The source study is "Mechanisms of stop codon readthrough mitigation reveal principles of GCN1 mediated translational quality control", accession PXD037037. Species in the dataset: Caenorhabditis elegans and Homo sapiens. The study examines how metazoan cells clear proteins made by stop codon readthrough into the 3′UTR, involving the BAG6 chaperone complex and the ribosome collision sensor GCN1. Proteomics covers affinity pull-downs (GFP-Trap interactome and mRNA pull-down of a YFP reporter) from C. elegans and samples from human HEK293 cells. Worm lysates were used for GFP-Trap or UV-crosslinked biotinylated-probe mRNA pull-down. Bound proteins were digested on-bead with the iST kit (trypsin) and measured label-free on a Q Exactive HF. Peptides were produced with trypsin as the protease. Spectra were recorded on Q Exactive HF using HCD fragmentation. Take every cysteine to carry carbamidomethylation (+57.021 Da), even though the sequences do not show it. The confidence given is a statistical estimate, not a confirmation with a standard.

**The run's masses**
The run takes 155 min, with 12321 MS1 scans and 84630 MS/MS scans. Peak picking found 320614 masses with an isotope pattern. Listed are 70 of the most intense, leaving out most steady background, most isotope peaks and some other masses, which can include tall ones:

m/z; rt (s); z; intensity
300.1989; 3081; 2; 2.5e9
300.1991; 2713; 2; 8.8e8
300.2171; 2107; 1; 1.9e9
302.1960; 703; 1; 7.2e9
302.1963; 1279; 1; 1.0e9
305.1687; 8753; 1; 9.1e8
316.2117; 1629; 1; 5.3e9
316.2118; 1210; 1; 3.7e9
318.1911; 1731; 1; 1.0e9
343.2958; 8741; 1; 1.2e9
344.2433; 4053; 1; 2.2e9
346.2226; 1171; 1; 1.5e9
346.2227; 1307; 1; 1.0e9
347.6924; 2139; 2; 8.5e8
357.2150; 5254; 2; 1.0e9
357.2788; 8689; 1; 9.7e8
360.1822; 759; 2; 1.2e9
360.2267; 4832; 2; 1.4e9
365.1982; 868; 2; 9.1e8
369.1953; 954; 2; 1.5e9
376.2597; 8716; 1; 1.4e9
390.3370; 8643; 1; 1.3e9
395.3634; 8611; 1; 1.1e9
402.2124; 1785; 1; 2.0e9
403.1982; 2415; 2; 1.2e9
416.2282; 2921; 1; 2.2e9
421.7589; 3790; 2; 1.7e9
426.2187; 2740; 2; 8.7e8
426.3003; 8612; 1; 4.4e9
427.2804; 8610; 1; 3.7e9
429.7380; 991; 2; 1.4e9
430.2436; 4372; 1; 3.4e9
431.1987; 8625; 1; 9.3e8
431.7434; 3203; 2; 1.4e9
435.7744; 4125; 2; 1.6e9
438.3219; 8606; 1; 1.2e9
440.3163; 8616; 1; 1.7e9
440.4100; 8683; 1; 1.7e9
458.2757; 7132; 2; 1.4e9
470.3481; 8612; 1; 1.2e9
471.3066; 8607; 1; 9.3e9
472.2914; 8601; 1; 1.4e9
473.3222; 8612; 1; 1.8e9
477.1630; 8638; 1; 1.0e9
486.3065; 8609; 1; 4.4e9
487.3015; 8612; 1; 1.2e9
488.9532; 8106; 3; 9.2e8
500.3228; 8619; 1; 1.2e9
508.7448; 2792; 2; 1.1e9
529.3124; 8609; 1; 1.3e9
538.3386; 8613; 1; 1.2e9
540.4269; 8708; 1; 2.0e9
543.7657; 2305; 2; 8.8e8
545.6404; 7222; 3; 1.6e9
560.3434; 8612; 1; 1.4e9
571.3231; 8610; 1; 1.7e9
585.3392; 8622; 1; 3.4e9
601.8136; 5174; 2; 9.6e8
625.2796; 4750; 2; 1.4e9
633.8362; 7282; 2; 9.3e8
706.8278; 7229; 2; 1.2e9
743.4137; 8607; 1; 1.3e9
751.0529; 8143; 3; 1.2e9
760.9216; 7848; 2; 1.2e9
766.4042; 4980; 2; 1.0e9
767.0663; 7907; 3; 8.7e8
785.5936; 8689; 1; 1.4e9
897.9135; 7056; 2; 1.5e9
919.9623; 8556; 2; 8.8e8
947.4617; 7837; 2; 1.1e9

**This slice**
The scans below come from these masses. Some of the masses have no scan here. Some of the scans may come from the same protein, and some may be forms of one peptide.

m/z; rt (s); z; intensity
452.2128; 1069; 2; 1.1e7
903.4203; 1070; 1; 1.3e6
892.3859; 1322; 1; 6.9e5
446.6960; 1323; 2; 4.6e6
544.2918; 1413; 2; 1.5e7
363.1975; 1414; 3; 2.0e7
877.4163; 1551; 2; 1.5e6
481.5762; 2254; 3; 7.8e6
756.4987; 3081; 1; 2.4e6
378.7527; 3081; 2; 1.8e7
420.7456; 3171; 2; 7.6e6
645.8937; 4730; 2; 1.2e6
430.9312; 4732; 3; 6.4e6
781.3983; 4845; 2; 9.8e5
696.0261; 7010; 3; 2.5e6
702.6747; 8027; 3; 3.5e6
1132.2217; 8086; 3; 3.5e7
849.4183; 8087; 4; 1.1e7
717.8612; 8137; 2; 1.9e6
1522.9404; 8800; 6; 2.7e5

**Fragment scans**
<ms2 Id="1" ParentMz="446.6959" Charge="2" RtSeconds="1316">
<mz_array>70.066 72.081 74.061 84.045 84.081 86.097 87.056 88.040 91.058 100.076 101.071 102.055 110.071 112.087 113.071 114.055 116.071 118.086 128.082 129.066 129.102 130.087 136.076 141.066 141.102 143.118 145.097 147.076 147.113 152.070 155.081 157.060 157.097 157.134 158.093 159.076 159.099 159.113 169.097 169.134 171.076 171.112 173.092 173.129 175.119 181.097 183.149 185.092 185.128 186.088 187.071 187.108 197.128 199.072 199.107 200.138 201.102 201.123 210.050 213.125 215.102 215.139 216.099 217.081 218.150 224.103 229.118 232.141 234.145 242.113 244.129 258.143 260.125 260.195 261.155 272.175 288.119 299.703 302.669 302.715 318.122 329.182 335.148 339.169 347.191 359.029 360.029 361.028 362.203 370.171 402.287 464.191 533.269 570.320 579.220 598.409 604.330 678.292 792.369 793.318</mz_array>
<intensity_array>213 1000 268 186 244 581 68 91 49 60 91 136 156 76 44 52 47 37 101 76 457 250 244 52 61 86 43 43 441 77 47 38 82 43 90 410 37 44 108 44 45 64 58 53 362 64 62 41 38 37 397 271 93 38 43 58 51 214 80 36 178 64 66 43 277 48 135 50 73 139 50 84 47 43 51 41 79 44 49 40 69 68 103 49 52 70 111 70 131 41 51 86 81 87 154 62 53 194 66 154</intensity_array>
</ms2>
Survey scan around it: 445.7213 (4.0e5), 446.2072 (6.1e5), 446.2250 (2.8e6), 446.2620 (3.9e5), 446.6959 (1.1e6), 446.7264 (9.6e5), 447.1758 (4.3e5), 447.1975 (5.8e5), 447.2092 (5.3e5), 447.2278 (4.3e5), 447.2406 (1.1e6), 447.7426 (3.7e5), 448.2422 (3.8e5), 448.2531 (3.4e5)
Peak labels: 72.08 V immonium; 84.05 E-H2O immonium; 88.04 D immonium; 102.06 E immonium; 112.09 R-NH3 immonium; 158.09 y1-NH3; 175.12 y1; 187.11 a2; 215.10 b2; 318.12 y2-NH3; 335.15 y2; 464.19 y3; 579.22 y4; 678.29 y5; 793.32 y6
Shortlist:
1) VDVDECR: 99%
From: Thioredoxin domain-containing protein (CELE_Y55F3AR.2, Q9N357)

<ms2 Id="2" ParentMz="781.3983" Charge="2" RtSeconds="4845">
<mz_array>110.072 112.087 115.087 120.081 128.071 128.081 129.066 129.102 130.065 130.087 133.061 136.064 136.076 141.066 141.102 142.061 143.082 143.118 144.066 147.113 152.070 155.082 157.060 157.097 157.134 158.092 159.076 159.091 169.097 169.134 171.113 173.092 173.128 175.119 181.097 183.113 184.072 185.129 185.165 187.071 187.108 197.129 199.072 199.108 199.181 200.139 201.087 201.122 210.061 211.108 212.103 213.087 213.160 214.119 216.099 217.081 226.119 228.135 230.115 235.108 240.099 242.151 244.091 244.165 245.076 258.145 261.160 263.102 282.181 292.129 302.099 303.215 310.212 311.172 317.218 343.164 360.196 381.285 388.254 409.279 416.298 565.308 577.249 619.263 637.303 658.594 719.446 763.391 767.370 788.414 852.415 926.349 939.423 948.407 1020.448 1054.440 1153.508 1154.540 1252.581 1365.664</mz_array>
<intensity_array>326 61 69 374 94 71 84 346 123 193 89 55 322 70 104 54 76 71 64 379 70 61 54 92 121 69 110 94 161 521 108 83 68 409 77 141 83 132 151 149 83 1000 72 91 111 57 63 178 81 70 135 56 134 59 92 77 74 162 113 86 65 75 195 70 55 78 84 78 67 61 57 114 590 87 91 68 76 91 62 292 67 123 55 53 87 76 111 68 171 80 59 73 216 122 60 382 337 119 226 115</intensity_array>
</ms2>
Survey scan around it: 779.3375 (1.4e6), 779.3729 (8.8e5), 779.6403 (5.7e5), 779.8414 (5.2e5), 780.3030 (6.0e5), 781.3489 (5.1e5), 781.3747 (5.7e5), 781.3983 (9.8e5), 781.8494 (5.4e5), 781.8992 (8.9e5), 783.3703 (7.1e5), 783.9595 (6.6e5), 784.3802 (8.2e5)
Peak labels: 112.09 R-NH3 immonium; 120.08 F immonium; 129.10 y1-H2O; 130.09 y1-NH3; 147.11 y1; 169.13 a2; 197.13 b2; 303.22 y2; 310.21 b3; 381.29 a4; 409.28 b4; 565.31 y4; 577.25 y10(2+); 767.37 y6; 939.42 y8; 1054.44 y9; 1153.51 y10; 1252.58 y11; 1365.66 y12
Shortlist:
1) PVIVVN(deam)GDSDFDRK: 99%
From: Thioredoxin domain-containing protein (CELE_Y55F3AR.2, Q9N357)

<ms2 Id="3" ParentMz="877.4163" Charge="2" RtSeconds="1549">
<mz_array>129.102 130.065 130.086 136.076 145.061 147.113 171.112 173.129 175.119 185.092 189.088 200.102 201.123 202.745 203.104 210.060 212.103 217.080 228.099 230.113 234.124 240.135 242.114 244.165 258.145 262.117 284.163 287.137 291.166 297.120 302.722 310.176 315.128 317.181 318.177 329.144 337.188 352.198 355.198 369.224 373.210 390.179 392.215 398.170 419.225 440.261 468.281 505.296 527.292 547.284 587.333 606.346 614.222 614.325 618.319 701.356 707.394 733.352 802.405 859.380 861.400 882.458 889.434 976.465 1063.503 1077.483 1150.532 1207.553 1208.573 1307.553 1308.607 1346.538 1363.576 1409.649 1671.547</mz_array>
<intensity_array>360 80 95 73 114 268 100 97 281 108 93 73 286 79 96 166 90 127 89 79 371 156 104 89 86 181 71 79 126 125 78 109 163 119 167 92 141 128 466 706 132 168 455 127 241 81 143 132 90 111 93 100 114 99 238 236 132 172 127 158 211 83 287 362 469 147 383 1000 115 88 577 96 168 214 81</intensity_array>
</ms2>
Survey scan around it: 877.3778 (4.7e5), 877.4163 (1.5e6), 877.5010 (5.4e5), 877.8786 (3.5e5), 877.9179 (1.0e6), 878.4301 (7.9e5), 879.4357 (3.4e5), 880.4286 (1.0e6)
Peak labels: 145.06 int SG; 173.13 a2; 175.12 y1; 185.09 int TT-H2O; 189.09 int ST; 201.12 b2; 203.10 int TT; 240.14 b3-H2O; 258.15 b3; 352.20 y3-NH3; 369.22 y3; 440.26 y4; 527.29 y5; 614.33 y6; 701.36 y7; 802.41 y8; 889.43 y9; 976.47 y10; 1063.50 y11; 1150.53 y12; 1207.55 y13; 1308.61 y14; 1409.65 y15
Shortlist:
1) LSGSTTGSSSSTSSSAPPR: 99%
From: Thioredoxin domain-containing protein (CELE_Y55F3AR.2, Q9N357)

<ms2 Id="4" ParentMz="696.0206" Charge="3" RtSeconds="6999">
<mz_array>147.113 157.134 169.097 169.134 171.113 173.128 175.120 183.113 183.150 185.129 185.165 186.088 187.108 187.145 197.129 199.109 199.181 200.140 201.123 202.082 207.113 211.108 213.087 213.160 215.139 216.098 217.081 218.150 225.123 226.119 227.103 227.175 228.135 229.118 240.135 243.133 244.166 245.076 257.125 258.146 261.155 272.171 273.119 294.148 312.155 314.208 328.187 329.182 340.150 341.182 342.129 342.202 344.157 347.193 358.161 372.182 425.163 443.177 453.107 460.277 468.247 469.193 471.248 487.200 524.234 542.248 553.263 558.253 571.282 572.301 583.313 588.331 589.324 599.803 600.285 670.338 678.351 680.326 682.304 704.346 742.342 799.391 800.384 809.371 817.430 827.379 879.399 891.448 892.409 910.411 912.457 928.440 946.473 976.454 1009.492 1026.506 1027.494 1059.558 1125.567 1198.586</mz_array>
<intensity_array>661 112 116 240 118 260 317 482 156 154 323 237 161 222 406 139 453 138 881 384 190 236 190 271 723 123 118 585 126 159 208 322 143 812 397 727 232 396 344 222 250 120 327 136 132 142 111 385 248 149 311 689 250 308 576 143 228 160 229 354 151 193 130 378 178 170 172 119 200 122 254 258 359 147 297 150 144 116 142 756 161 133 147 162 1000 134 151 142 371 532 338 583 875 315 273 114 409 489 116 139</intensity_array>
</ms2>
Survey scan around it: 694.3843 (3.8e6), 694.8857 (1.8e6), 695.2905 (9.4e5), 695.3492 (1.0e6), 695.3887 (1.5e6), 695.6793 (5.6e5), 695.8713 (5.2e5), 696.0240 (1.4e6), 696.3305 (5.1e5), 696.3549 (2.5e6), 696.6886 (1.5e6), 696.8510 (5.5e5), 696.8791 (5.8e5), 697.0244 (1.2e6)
Peak labels: 147.11 y1; 185.17 int VL-CO; 200.14 y2-H2O; 201.12 a2; 211.11 b2-H2O; 213.09 int PD; 213.16 int VL; 215.14 int LE-CO; 217.08 int DE-CO; 218.15 y2; 225.12 int LE-H2O; 229.12 b2; 240.14 int EK-H2O; 243.13 int LE; 245.08 int DE; 258.15 int EK; 314.21 int TVL; 329.18 y3-H2O; 340.15 b3-H2O; 341.18 int KPD; 342.13 int PDE; 342.20 int VLE; 347.19 y3; 358.16 b3; 443.18 int PDET; 460.28 y4; 468.25 b4-H2O; 471.25 int LEID; 487.20 int EIDE; 542.25 int PDETV; 583.31 b5; 589.32 y5; 680.33 b6-H2O; 704.35 y6; 809.37 b7-H2O; 817.43 y7; 827.38 b7; 910.41 b8-H2O; 946.47 y8; 1009.49 b9-H2O; 1027.49 b9; 1059.56 y9
Shortlist:
1) EVEKPDETVLEIDELEAK: 99%
From: Beta-Casp domain-containing protein (ints-9, Q95ZM2)

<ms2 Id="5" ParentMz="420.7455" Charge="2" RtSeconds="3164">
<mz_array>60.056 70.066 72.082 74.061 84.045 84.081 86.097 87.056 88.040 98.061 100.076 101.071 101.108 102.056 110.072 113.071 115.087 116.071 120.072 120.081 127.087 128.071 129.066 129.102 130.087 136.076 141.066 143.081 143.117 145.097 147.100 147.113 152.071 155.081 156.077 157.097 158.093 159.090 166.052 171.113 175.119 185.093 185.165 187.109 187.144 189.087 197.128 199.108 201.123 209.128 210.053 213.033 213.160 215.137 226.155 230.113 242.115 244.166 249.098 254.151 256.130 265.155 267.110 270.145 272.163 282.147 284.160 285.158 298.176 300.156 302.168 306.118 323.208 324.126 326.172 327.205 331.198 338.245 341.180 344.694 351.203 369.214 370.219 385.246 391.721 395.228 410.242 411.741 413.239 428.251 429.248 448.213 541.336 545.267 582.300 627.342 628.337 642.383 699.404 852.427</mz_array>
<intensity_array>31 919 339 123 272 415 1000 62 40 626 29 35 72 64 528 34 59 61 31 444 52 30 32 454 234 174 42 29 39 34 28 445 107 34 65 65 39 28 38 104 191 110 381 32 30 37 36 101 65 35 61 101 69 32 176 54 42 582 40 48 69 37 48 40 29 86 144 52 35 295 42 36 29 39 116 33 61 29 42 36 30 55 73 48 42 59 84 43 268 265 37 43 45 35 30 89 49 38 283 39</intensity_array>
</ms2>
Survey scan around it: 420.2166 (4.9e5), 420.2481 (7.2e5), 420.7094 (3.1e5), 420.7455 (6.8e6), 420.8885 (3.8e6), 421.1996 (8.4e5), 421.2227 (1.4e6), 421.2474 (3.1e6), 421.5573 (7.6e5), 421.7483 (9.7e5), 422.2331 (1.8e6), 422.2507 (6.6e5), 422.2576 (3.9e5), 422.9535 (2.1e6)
Peak labels: 70.07 P immonium; 74.06 T immonium; 84.08 K-NH3 immonium; 86.10 L/I immonium; 101.11 K immonium; 129.10 y1-H2O; 130.09 y1-NH3; 147.11 y1; 187.14 a2; 197.13 b2-H2O; 215.14 b2; 226.16 y2-H2O; 244.17 y2; 265.16 y5(2+); 282.15 int PSP; 300.16 int TPT; 331.20 y3; 385.25 a4; 395.23 b4-H2O; 410.24 y4-H2O; 411.74 parent-H2O(2+); 413.24 b4; 428.25 y4
Shortlist:
1) ITPTPSPK: 99%
From: Protein phosphatase 1 regulatory subunit 12C (PPP1R12C, Q9BZL4, Homo sapiens)

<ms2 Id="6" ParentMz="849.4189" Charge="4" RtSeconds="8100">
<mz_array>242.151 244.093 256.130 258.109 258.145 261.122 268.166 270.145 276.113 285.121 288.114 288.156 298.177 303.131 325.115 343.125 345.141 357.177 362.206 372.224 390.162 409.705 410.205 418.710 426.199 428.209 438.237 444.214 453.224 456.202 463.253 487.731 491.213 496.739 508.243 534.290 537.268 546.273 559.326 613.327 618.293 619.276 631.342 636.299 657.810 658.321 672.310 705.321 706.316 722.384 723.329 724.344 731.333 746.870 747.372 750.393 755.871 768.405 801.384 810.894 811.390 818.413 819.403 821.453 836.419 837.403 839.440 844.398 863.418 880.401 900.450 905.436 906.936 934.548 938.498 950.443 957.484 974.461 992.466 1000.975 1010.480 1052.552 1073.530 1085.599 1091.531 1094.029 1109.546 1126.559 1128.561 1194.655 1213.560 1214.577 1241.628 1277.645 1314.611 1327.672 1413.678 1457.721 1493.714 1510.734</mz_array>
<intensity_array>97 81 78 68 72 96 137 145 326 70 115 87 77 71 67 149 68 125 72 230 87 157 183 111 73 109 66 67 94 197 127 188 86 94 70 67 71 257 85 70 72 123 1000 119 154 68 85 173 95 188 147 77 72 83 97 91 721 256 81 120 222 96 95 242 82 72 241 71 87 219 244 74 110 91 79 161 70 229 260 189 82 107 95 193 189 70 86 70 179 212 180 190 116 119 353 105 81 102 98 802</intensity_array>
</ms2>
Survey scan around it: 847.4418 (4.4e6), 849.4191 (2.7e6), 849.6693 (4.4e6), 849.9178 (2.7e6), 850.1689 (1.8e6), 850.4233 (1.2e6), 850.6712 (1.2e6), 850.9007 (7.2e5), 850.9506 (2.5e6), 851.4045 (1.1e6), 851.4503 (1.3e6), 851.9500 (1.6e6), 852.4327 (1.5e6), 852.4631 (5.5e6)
Peak labels: 258.15 int SGL; 270.15 int PAT; 285.12 b3-H2O; 288.16 int SLS; 298.18 int PVT; 303.13 b3; 343.13 b4-NH3; 362.21 y3; 390.16 int SSSQ; 463.25 y4; 534.29 y5; 613.33 y6-H2O; 618.29 b6-H2O; 619.28 b6-NH3; 631.34 y6; 636.30 b6; 657.81 y12(2+); 705.32 b7-H2O; 706.32 b7-NH3; 723.33 b7; 746.87 y14-H2O(2+); 747.37 y14-H2O(2+) iso1; 750.39 y7-H2O; 755.87 y14(2+); 768.41 y7; 810.89 y15-H2O(2+); 811.39 y15-NH3(2+); 818.41 b8-H2O; 836.42 b8; 839.44 y8; 863.42 y16(2+); 905.44 b9-H2O; 906.94 y17(2+); 938.50 y9; 950.44 y18(2+); 992.47 b10-H2O; 1000.98 y19(2+); 1010.48 b10; 1091.53 b11-H2O; 1094.03 y21(2+); 1109.55 b11; 1213.56 y11; 1277.65 b13-H2O; 1314.61 y12; 1327.67 y26-H2O(2+); 1413.68 y13; 1457.72 b29-H2O(2+); 1493.71 y14-NH3; 1510.73 y14
Shortlist:
1) QSSGLYSLSSVVSVTSSSQPVTCN(deam)VAHPATNTK: 90%

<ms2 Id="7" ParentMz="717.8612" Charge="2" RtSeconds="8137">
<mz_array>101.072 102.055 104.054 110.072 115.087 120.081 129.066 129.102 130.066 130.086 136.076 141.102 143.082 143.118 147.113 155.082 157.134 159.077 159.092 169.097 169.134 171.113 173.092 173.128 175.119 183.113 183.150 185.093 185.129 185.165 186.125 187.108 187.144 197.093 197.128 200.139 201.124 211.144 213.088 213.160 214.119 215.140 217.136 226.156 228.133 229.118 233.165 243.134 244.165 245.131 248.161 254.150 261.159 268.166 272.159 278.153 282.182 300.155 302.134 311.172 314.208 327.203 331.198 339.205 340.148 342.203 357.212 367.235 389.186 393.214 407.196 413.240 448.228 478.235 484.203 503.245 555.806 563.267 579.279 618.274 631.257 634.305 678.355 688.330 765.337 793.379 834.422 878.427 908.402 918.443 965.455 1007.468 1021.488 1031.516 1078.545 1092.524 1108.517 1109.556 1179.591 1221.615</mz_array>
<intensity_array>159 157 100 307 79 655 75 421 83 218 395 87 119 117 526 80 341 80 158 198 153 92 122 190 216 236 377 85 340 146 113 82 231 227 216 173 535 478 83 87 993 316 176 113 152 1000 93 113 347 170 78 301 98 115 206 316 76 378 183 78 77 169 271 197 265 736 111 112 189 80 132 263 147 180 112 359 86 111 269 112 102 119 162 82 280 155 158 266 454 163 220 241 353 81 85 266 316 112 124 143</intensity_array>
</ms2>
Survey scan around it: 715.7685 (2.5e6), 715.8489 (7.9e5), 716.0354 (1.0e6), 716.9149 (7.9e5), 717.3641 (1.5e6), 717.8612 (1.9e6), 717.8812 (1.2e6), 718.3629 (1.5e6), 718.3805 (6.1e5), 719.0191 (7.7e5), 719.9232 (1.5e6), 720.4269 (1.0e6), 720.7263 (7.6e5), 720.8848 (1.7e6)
Peak labels: 102.06 E immonium; 120.08 F immonium; 129.10 y1-H2O; 130.09 y1-NH3; 147.11 y1; 186.13 a2; 197.09 b2-NH3; 214.12 b2; 226.16 y2-H2O; 244.17 y2; 327.20 b3; 331.20 y3; 503.25 y5; 618.27 y6; 765.34 y7; 878.43 y8; 1007.47 y9; 1108.52 y10
Shortlist:
1) VNLTELFDGDSPK: 99%
From: tRNA (32-2'-O)-methyltransferase regulator THADA (CELE_Y92H12A.5, W6RTG0)
Further peaks fit a co-eluting peptide: LDLAIDDVTAEMK, 2+, precursor 717.37. Ions: 229.12 b2; 278.15 y2; 342.20 b3; 407.20 y3; 413.24 b4; 478.24 y4; 579.28 y5; 793.38 y7; 908.40 y8; 1021.49 y9; 1092.52 y10

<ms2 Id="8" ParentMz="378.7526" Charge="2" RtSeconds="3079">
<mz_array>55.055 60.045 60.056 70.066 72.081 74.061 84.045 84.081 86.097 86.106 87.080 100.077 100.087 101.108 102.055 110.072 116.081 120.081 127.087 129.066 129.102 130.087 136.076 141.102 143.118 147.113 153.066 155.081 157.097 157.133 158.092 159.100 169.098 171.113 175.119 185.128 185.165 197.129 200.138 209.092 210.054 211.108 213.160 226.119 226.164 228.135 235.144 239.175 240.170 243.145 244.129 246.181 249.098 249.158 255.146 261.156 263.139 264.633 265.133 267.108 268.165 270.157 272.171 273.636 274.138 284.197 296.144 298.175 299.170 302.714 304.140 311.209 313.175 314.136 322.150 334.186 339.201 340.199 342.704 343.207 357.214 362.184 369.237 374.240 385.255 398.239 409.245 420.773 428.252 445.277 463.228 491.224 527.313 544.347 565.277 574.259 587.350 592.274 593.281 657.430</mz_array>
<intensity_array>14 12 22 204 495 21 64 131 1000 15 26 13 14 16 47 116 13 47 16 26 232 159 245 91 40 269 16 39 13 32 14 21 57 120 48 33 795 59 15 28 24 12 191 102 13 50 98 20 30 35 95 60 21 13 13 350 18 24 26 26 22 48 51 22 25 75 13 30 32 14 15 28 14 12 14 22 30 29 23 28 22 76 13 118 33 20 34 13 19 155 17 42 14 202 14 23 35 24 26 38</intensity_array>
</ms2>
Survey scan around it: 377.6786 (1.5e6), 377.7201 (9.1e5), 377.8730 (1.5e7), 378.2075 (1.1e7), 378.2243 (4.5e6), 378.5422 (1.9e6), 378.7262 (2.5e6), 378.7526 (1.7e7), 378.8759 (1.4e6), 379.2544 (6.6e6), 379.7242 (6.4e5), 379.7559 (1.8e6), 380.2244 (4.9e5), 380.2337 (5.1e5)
Peak labels: 72.08 V immonium; 84.08 K-NH3 immonium; 86.10 L/I immonium; 101.11 K immonium; 129.10 y1-H2O; 130.09 y1-NH3; 143.12 int VA-CO; 147.11 y1; 157.13 int AI-CO; 171.11 int VA; 185.13 int AI; 185.17 a2; 200.14 int IN-CO; 213.16 b2; 228.14 int IN; 243.15 y2-H2O; 244.13 y2-NH3; 261.16 y2; 284.20 int IVA; 299.17 int AIN; 357.21 y3-NH3; 374.24 y3; 398.24 int VAIN; 428.25 y4-NH3; 445.28 y4; 544.35 y5; 657.43 y6
Shortlist:
1) VIVAINK: 95%
From: Probable electron transfer flavoprotein subunit alpha, mitochondrial (F27D4.1, Q93615)

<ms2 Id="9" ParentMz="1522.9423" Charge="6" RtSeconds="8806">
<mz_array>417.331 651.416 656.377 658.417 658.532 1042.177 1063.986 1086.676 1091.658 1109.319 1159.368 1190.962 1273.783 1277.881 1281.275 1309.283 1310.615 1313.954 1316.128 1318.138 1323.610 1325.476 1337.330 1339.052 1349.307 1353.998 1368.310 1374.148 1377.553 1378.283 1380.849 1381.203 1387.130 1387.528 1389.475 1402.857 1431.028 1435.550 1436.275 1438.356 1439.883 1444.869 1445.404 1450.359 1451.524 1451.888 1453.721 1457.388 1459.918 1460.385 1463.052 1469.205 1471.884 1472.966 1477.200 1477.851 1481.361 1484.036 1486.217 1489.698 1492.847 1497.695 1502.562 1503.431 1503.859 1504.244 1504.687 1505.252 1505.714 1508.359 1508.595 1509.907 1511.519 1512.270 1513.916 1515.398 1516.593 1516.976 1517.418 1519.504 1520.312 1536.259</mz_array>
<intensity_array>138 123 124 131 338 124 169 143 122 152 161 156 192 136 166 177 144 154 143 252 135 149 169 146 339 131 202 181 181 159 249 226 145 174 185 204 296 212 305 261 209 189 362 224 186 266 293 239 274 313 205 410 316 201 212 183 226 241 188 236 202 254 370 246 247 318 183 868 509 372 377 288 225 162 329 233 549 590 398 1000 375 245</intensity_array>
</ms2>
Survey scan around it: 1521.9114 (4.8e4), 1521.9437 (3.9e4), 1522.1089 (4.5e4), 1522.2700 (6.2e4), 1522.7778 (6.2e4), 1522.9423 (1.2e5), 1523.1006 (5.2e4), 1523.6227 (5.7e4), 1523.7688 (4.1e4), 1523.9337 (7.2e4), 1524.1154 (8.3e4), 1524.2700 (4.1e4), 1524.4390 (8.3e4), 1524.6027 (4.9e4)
Peak labels: nothing assigned
Shortlist: unassigned

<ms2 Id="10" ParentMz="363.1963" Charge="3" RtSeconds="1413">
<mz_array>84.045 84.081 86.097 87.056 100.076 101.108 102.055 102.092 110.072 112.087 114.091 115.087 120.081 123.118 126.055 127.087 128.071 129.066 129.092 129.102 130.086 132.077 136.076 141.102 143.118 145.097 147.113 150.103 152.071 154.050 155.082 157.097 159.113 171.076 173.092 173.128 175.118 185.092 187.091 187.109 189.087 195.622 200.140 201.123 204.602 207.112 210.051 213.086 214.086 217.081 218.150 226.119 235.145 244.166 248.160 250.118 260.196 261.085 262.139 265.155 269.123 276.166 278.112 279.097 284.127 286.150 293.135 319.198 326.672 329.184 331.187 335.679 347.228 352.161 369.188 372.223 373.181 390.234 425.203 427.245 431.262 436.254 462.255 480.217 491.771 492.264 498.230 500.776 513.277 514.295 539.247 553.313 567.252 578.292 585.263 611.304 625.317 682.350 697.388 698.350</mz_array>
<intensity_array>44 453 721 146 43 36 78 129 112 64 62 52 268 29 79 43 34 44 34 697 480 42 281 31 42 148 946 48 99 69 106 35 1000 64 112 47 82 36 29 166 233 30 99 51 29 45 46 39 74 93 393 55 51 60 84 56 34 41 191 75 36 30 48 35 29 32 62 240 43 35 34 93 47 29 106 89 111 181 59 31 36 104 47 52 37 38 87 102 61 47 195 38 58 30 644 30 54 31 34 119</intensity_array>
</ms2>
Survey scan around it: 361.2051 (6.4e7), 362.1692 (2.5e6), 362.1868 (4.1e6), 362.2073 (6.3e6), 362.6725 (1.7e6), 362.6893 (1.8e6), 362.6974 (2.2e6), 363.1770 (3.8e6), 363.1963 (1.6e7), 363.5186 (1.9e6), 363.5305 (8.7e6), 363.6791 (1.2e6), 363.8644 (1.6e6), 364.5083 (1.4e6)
Peak labels: 84.05 E-H2O immonium; 84.08 K-NH3 immonium; 86.10 L/I immonium; 101.11 K immonium; 102.06 E immonium; 112.09 R-NH3 immonium; 129.10 y1-H2O; 130.09 y1-NH3; 145.10 int AT-CO; 147.11 y1; 155.08 int AT-H2O; 173.09 int AT; 185.09 int PD-CO; 187.11 y4-NH3(2+); 189.09 a2; 195.62 y4(2+); 200.14 y2-H2O; 201.12 y2-NH3; 213.09 int PD; 217.08 b2; 218.15 y2; 284.13 b5-H2O(2+); 286.15 int ER; 293.14 b5(2+); 319.20 y3; 369.19 int RPD; 372.22 y4-H2O; 373.18 b3; 390.23 y4; 427.25 y8-H2O(2+); 436.25 y8(2+); 491.77 y9-H2O(2+); 492.26 y9-NH3(2+); 498.23 int ERPD; 500.78 y9(2+); 567.25 b5-H2O; 585.26 b5; 697.39 y7-H2O; 698.35 b6
Shortlist:
1) SERPDLATAK: 99%
From: Probable electron transfer flavoprotein subunit alpha, mitochondrial (F27D4.1, Q93615)

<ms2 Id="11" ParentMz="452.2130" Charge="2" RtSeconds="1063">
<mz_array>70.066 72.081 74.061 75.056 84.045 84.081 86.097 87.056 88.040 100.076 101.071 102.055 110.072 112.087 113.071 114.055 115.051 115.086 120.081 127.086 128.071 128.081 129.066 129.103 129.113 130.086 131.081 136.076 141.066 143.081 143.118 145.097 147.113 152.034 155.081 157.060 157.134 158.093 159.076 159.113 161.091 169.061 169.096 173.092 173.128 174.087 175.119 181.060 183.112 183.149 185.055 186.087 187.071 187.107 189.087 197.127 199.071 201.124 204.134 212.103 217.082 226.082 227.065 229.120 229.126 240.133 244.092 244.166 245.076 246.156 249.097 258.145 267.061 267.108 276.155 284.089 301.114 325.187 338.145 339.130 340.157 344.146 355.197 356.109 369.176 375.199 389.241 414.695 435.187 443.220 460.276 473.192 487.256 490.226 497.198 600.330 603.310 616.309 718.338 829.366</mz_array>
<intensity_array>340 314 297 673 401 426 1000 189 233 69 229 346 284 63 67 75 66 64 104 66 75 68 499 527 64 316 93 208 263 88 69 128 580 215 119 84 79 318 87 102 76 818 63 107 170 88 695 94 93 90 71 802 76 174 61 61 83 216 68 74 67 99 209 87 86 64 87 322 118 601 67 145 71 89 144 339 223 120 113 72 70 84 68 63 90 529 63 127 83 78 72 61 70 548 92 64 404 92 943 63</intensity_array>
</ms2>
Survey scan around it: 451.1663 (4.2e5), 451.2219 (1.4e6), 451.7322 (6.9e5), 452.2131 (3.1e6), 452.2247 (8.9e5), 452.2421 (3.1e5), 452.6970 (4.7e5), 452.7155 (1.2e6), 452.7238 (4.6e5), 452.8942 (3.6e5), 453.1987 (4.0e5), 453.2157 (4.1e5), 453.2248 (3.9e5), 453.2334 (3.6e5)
Peak labels: 84.05 E-H2O immonium; 86.10 L/I immonium; 88.04 D immonium; 101.07 a2; 102.06 E immonium; 112.09 R-NH3 immonium; 129.07 b2; 129.11 R immonium; 158.09 a3; 175.12 y1; 186.09 b3; 246.16 y2; 301.11 b4; 344.15 int DLD; 375.20 y3; 490.23 y4; 603.31 y5; 718.34 y6
Shortlist:
1) AGGDLDEAR: 99%
From: Protein phosphatase 1 regulatory subunit 12C (PPP1R12C, Q9BZL4, Homo sapiens)

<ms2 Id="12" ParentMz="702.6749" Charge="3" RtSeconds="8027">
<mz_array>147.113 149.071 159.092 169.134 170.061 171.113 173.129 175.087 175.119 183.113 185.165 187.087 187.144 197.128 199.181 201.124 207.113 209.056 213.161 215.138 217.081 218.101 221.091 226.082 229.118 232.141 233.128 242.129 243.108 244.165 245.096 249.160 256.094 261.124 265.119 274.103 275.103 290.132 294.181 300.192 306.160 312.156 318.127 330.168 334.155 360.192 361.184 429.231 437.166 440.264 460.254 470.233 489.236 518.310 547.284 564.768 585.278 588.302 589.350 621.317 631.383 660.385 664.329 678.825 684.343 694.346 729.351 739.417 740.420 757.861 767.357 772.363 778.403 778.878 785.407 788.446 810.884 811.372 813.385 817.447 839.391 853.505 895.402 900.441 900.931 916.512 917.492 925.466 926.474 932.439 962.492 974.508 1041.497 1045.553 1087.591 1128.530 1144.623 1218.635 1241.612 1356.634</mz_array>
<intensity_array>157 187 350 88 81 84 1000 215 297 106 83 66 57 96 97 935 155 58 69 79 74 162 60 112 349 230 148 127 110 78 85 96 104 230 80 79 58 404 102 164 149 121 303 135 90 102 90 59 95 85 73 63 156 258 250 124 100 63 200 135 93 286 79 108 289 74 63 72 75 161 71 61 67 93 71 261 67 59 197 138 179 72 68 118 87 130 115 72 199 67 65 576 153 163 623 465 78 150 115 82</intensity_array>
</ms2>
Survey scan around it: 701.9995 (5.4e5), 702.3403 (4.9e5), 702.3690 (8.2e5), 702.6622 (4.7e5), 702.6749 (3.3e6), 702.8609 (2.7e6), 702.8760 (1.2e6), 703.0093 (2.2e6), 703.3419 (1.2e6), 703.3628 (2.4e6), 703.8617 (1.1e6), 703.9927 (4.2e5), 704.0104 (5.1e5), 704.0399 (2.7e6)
Peak labels: 173.13 a2; 175.12 y1; 183.11 b2-H2O; 201.12 b2; 232.14 y2; 256.09 int GTD-H2O; 274.10 int GTD; 300.19 b3; 312.16 int TDI-H2O; 330.17 int TDI; 361.18 y3; 429.23 b4; 437.17 int YGTD; 460.25 y4; 547.28 y5; 564.77 y10(2+); 621.32 y11(2+); 678.83 y12(2+); 684.34 y6; 729.35 y13(2+); 757.86 y14(2+); 813.39 y7; 839.39 y15(2+); 895.40 y16-NH3(2+); 926.47 y8; 1041.50 y9; 1128.53 y10; 1241.61 y11; 1356.63 y12
Shortlist:
1) SIVEYGTDISDLEHSVEGR: 99%
From: Purple acid phosphatase (CELE_F21A3.11, H2FLJ4)
Further peaks fit a co-eluting peptide: WMLGEQAAPVFR, 2+, precursor 702.86. Ions: 318.13 b2; 518.31 y4; 589.35 y5; 660.39 y6; 788.45 y7; 917.49 y8; 974.51 y9; 1087.59 y10; 1218.64 y11

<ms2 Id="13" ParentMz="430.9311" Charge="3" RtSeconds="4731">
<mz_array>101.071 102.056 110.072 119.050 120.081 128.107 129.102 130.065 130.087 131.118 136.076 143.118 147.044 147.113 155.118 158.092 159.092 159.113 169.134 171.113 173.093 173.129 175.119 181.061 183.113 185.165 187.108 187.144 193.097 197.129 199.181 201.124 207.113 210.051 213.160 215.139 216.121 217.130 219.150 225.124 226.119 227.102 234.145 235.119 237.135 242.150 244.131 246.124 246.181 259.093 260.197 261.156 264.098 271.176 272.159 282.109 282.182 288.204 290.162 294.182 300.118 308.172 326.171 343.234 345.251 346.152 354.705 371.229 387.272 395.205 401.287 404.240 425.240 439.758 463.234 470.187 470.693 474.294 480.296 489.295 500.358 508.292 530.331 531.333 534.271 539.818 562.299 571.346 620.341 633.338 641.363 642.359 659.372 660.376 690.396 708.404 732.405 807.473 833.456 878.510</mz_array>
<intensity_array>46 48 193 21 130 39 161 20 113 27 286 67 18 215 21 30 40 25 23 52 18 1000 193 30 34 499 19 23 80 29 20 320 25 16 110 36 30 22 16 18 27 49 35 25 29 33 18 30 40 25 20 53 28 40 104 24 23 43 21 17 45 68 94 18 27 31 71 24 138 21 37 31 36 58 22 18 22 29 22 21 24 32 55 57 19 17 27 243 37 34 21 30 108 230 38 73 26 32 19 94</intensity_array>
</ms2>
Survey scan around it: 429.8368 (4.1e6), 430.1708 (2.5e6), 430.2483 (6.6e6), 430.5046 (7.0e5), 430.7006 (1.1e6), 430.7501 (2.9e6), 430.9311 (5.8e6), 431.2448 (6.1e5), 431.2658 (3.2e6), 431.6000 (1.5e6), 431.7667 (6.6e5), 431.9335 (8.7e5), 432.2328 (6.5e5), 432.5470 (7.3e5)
Peak labels: 102.06 E immonium; 110.07 H immonium; 129.10 y1-H2O; 130.09 y1-NH3; 143.12 int VA-CO; 147.11 y1; 171.11 int VA; 173.13 y3(2+); 183.11 int VT-H2O; 185.17 a2; 201.12 int VT; 213.16 b2; 227.10 int PE; 235.12 int HP; 237.14 int VH; 246.18 y2; 272.16 int TVA; 308.17 int AVH; 326.17 int PEV; 345.25 y3; 354.71 y6(2+); 371.23 int VTVA; 404.24 y7(2+); 425.24 int PEVV; 439.76 y8(2+); 474.29 y4; 489.30 y9(2+); 539.82 y10(2+); 571.35 y5; 690.40 y6-H2O; 708.40 y6; 807.47 y7; 878.51 y8
Shortlist:
1) LVTVAVHPEVVK: 99%
From: Beta-Casp domain-containing protein (ints-9, Q95ZM2)

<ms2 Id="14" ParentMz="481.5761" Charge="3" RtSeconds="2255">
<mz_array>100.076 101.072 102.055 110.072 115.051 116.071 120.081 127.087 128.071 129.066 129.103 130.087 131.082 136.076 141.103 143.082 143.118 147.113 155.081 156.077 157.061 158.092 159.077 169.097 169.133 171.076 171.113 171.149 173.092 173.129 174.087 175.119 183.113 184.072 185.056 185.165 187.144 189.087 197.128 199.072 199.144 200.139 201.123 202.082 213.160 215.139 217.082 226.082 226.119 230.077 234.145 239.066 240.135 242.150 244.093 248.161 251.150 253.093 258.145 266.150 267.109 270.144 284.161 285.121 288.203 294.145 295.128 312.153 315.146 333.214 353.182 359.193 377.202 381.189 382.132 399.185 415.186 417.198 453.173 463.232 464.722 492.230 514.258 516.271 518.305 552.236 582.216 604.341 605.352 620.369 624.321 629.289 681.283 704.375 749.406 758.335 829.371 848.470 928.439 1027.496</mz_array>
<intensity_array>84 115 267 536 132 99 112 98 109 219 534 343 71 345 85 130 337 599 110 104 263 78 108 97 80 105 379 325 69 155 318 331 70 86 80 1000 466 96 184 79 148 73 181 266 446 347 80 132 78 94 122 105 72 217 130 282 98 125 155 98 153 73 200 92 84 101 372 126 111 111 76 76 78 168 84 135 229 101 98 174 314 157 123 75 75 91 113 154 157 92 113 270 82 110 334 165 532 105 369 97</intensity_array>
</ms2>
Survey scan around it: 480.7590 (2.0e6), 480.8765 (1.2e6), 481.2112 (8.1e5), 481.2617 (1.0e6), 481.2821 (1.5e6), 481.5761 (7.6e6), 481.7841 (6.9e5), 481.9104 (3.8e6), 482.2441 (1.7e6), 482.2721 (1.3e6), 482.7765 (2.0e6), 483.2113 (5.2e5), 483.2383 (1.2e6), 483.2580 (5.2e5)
Peak labels: 102.06 E immonium; 110.07 H immonium; 116.07 y2-NH3(2+); 129.10 y1-H2O; 130.09 y1-NH3; 147.11 y1; 174.09 a2; 184.07 b2-H2O; 185.06 b2-NH3; 202.08 b2; 248.16 y2; 285.12 b3-H2O; 315.15 y5(2+); 359.19 y3-H2O; 377.20 y3; 399.19 b4-NH3; 415.19 y7(2+); 453.17 int AEHD; 464.72 y8(2+); 492.23 y4; 514.26 y9(2+); 629.29 y5; 758.34 y6; 829.37 y7; 928.44 y8; 1027.50 y9
Shortlist:
1) NSTLVVAEHDETK: 99%
From: Probable electron transfer flavoprotein subunit alpha, mitochondrial (F27D4.1, Q93615)

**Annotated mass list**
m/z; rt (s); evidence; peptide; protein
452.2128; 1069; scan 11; AGGDLDEAR; PPP1R12C
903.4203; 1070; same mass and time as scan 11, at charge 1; AGGDLDEAR; PPP1R12C
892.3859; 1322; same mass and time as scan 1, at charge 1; VDVDECR; Thioredoxin domain-containing protein (Q9N357)
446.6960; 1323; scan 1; VDVDECR; Thioredoxin domain-containing protein (Q9N357)
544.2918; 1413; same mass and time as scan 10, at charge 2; SERPDLATAK; F27D4.1
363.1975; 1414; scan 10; SERPDLATAK; F27D4.1
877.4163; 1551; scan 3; LSGSTTGSSSSTSSSAPPR; Thioredoxin domain-containing protein (Q9N357)
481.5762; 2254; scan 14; NSTLVVAEHDETK; F27D4.1
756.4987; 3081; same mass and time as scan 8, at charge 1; VIVAINK; F27D4.1
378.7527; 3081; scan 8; VIVAINK; F27D4.1
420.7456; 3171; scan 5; ITPTPSPK; PPP1R12C
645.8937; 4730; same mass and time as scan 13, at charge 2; LVTVAVHPEVVK; ints-9
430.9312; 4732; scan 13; LVTVAVHPEVVK; ints-9
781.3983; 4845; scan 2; PVIVVN(deam)GDSDFDRK; Thioredoxin domain-containing protein (Q9N357)
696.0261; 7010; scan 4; EVEKPDETVLEIDELEAK; ints-9
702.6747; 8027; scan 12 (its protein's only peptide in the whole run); SIVEYGTDISDLEHSVEGR; Purple acid phosphatase (H2FLJ4) (rests on one peptide)
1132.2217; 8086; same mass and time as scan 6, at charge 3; QSSGLYSLSSVVSVTSSSQPVTCN(deam)VAHPATNTK; -
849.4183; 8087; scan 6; QSSGLYSLSSVVSVTSSSQPVTCN(deam)VAHPATNTK; -
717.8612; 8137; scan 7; VNLTELFDGDSPK; tRNA (32-2'-O)-methyltransferase regulator THADA (W6RTG0)
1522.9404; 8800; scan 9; unknown; -

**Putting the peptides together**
- Scans 1, 2 and 3: 3 peptides of Thioredoxin domain-containing protein (CELE_Y55F3AR.2, Q9N357). These scans cover residues 2-15, 58-64 and 119-137 of its 254 residues.
- Scans 4 and 13: 2 peptides of Beta-Casp domain-containing protein (ints-9, Q95ZM2). These scans cover residues 506-517 and 580-597 of its 646 residues.
- Scans 5 and 11: 2 peptides of Protein phosphatase 1 regulatory subunit 12C (PPP1R12C, Q9BZL4, Homo sapiens). These scans cover residues 60-68 and 471-478 of its 782 residues.
- Scans 8, 10 and 14: 3 peptides of Probable electron transfer flavoprotein subunit alpha, mitochondrial (F27D4.1, Q93615). These scans cover residues 21-33, 208-217 and 296-302 of its 332 residues.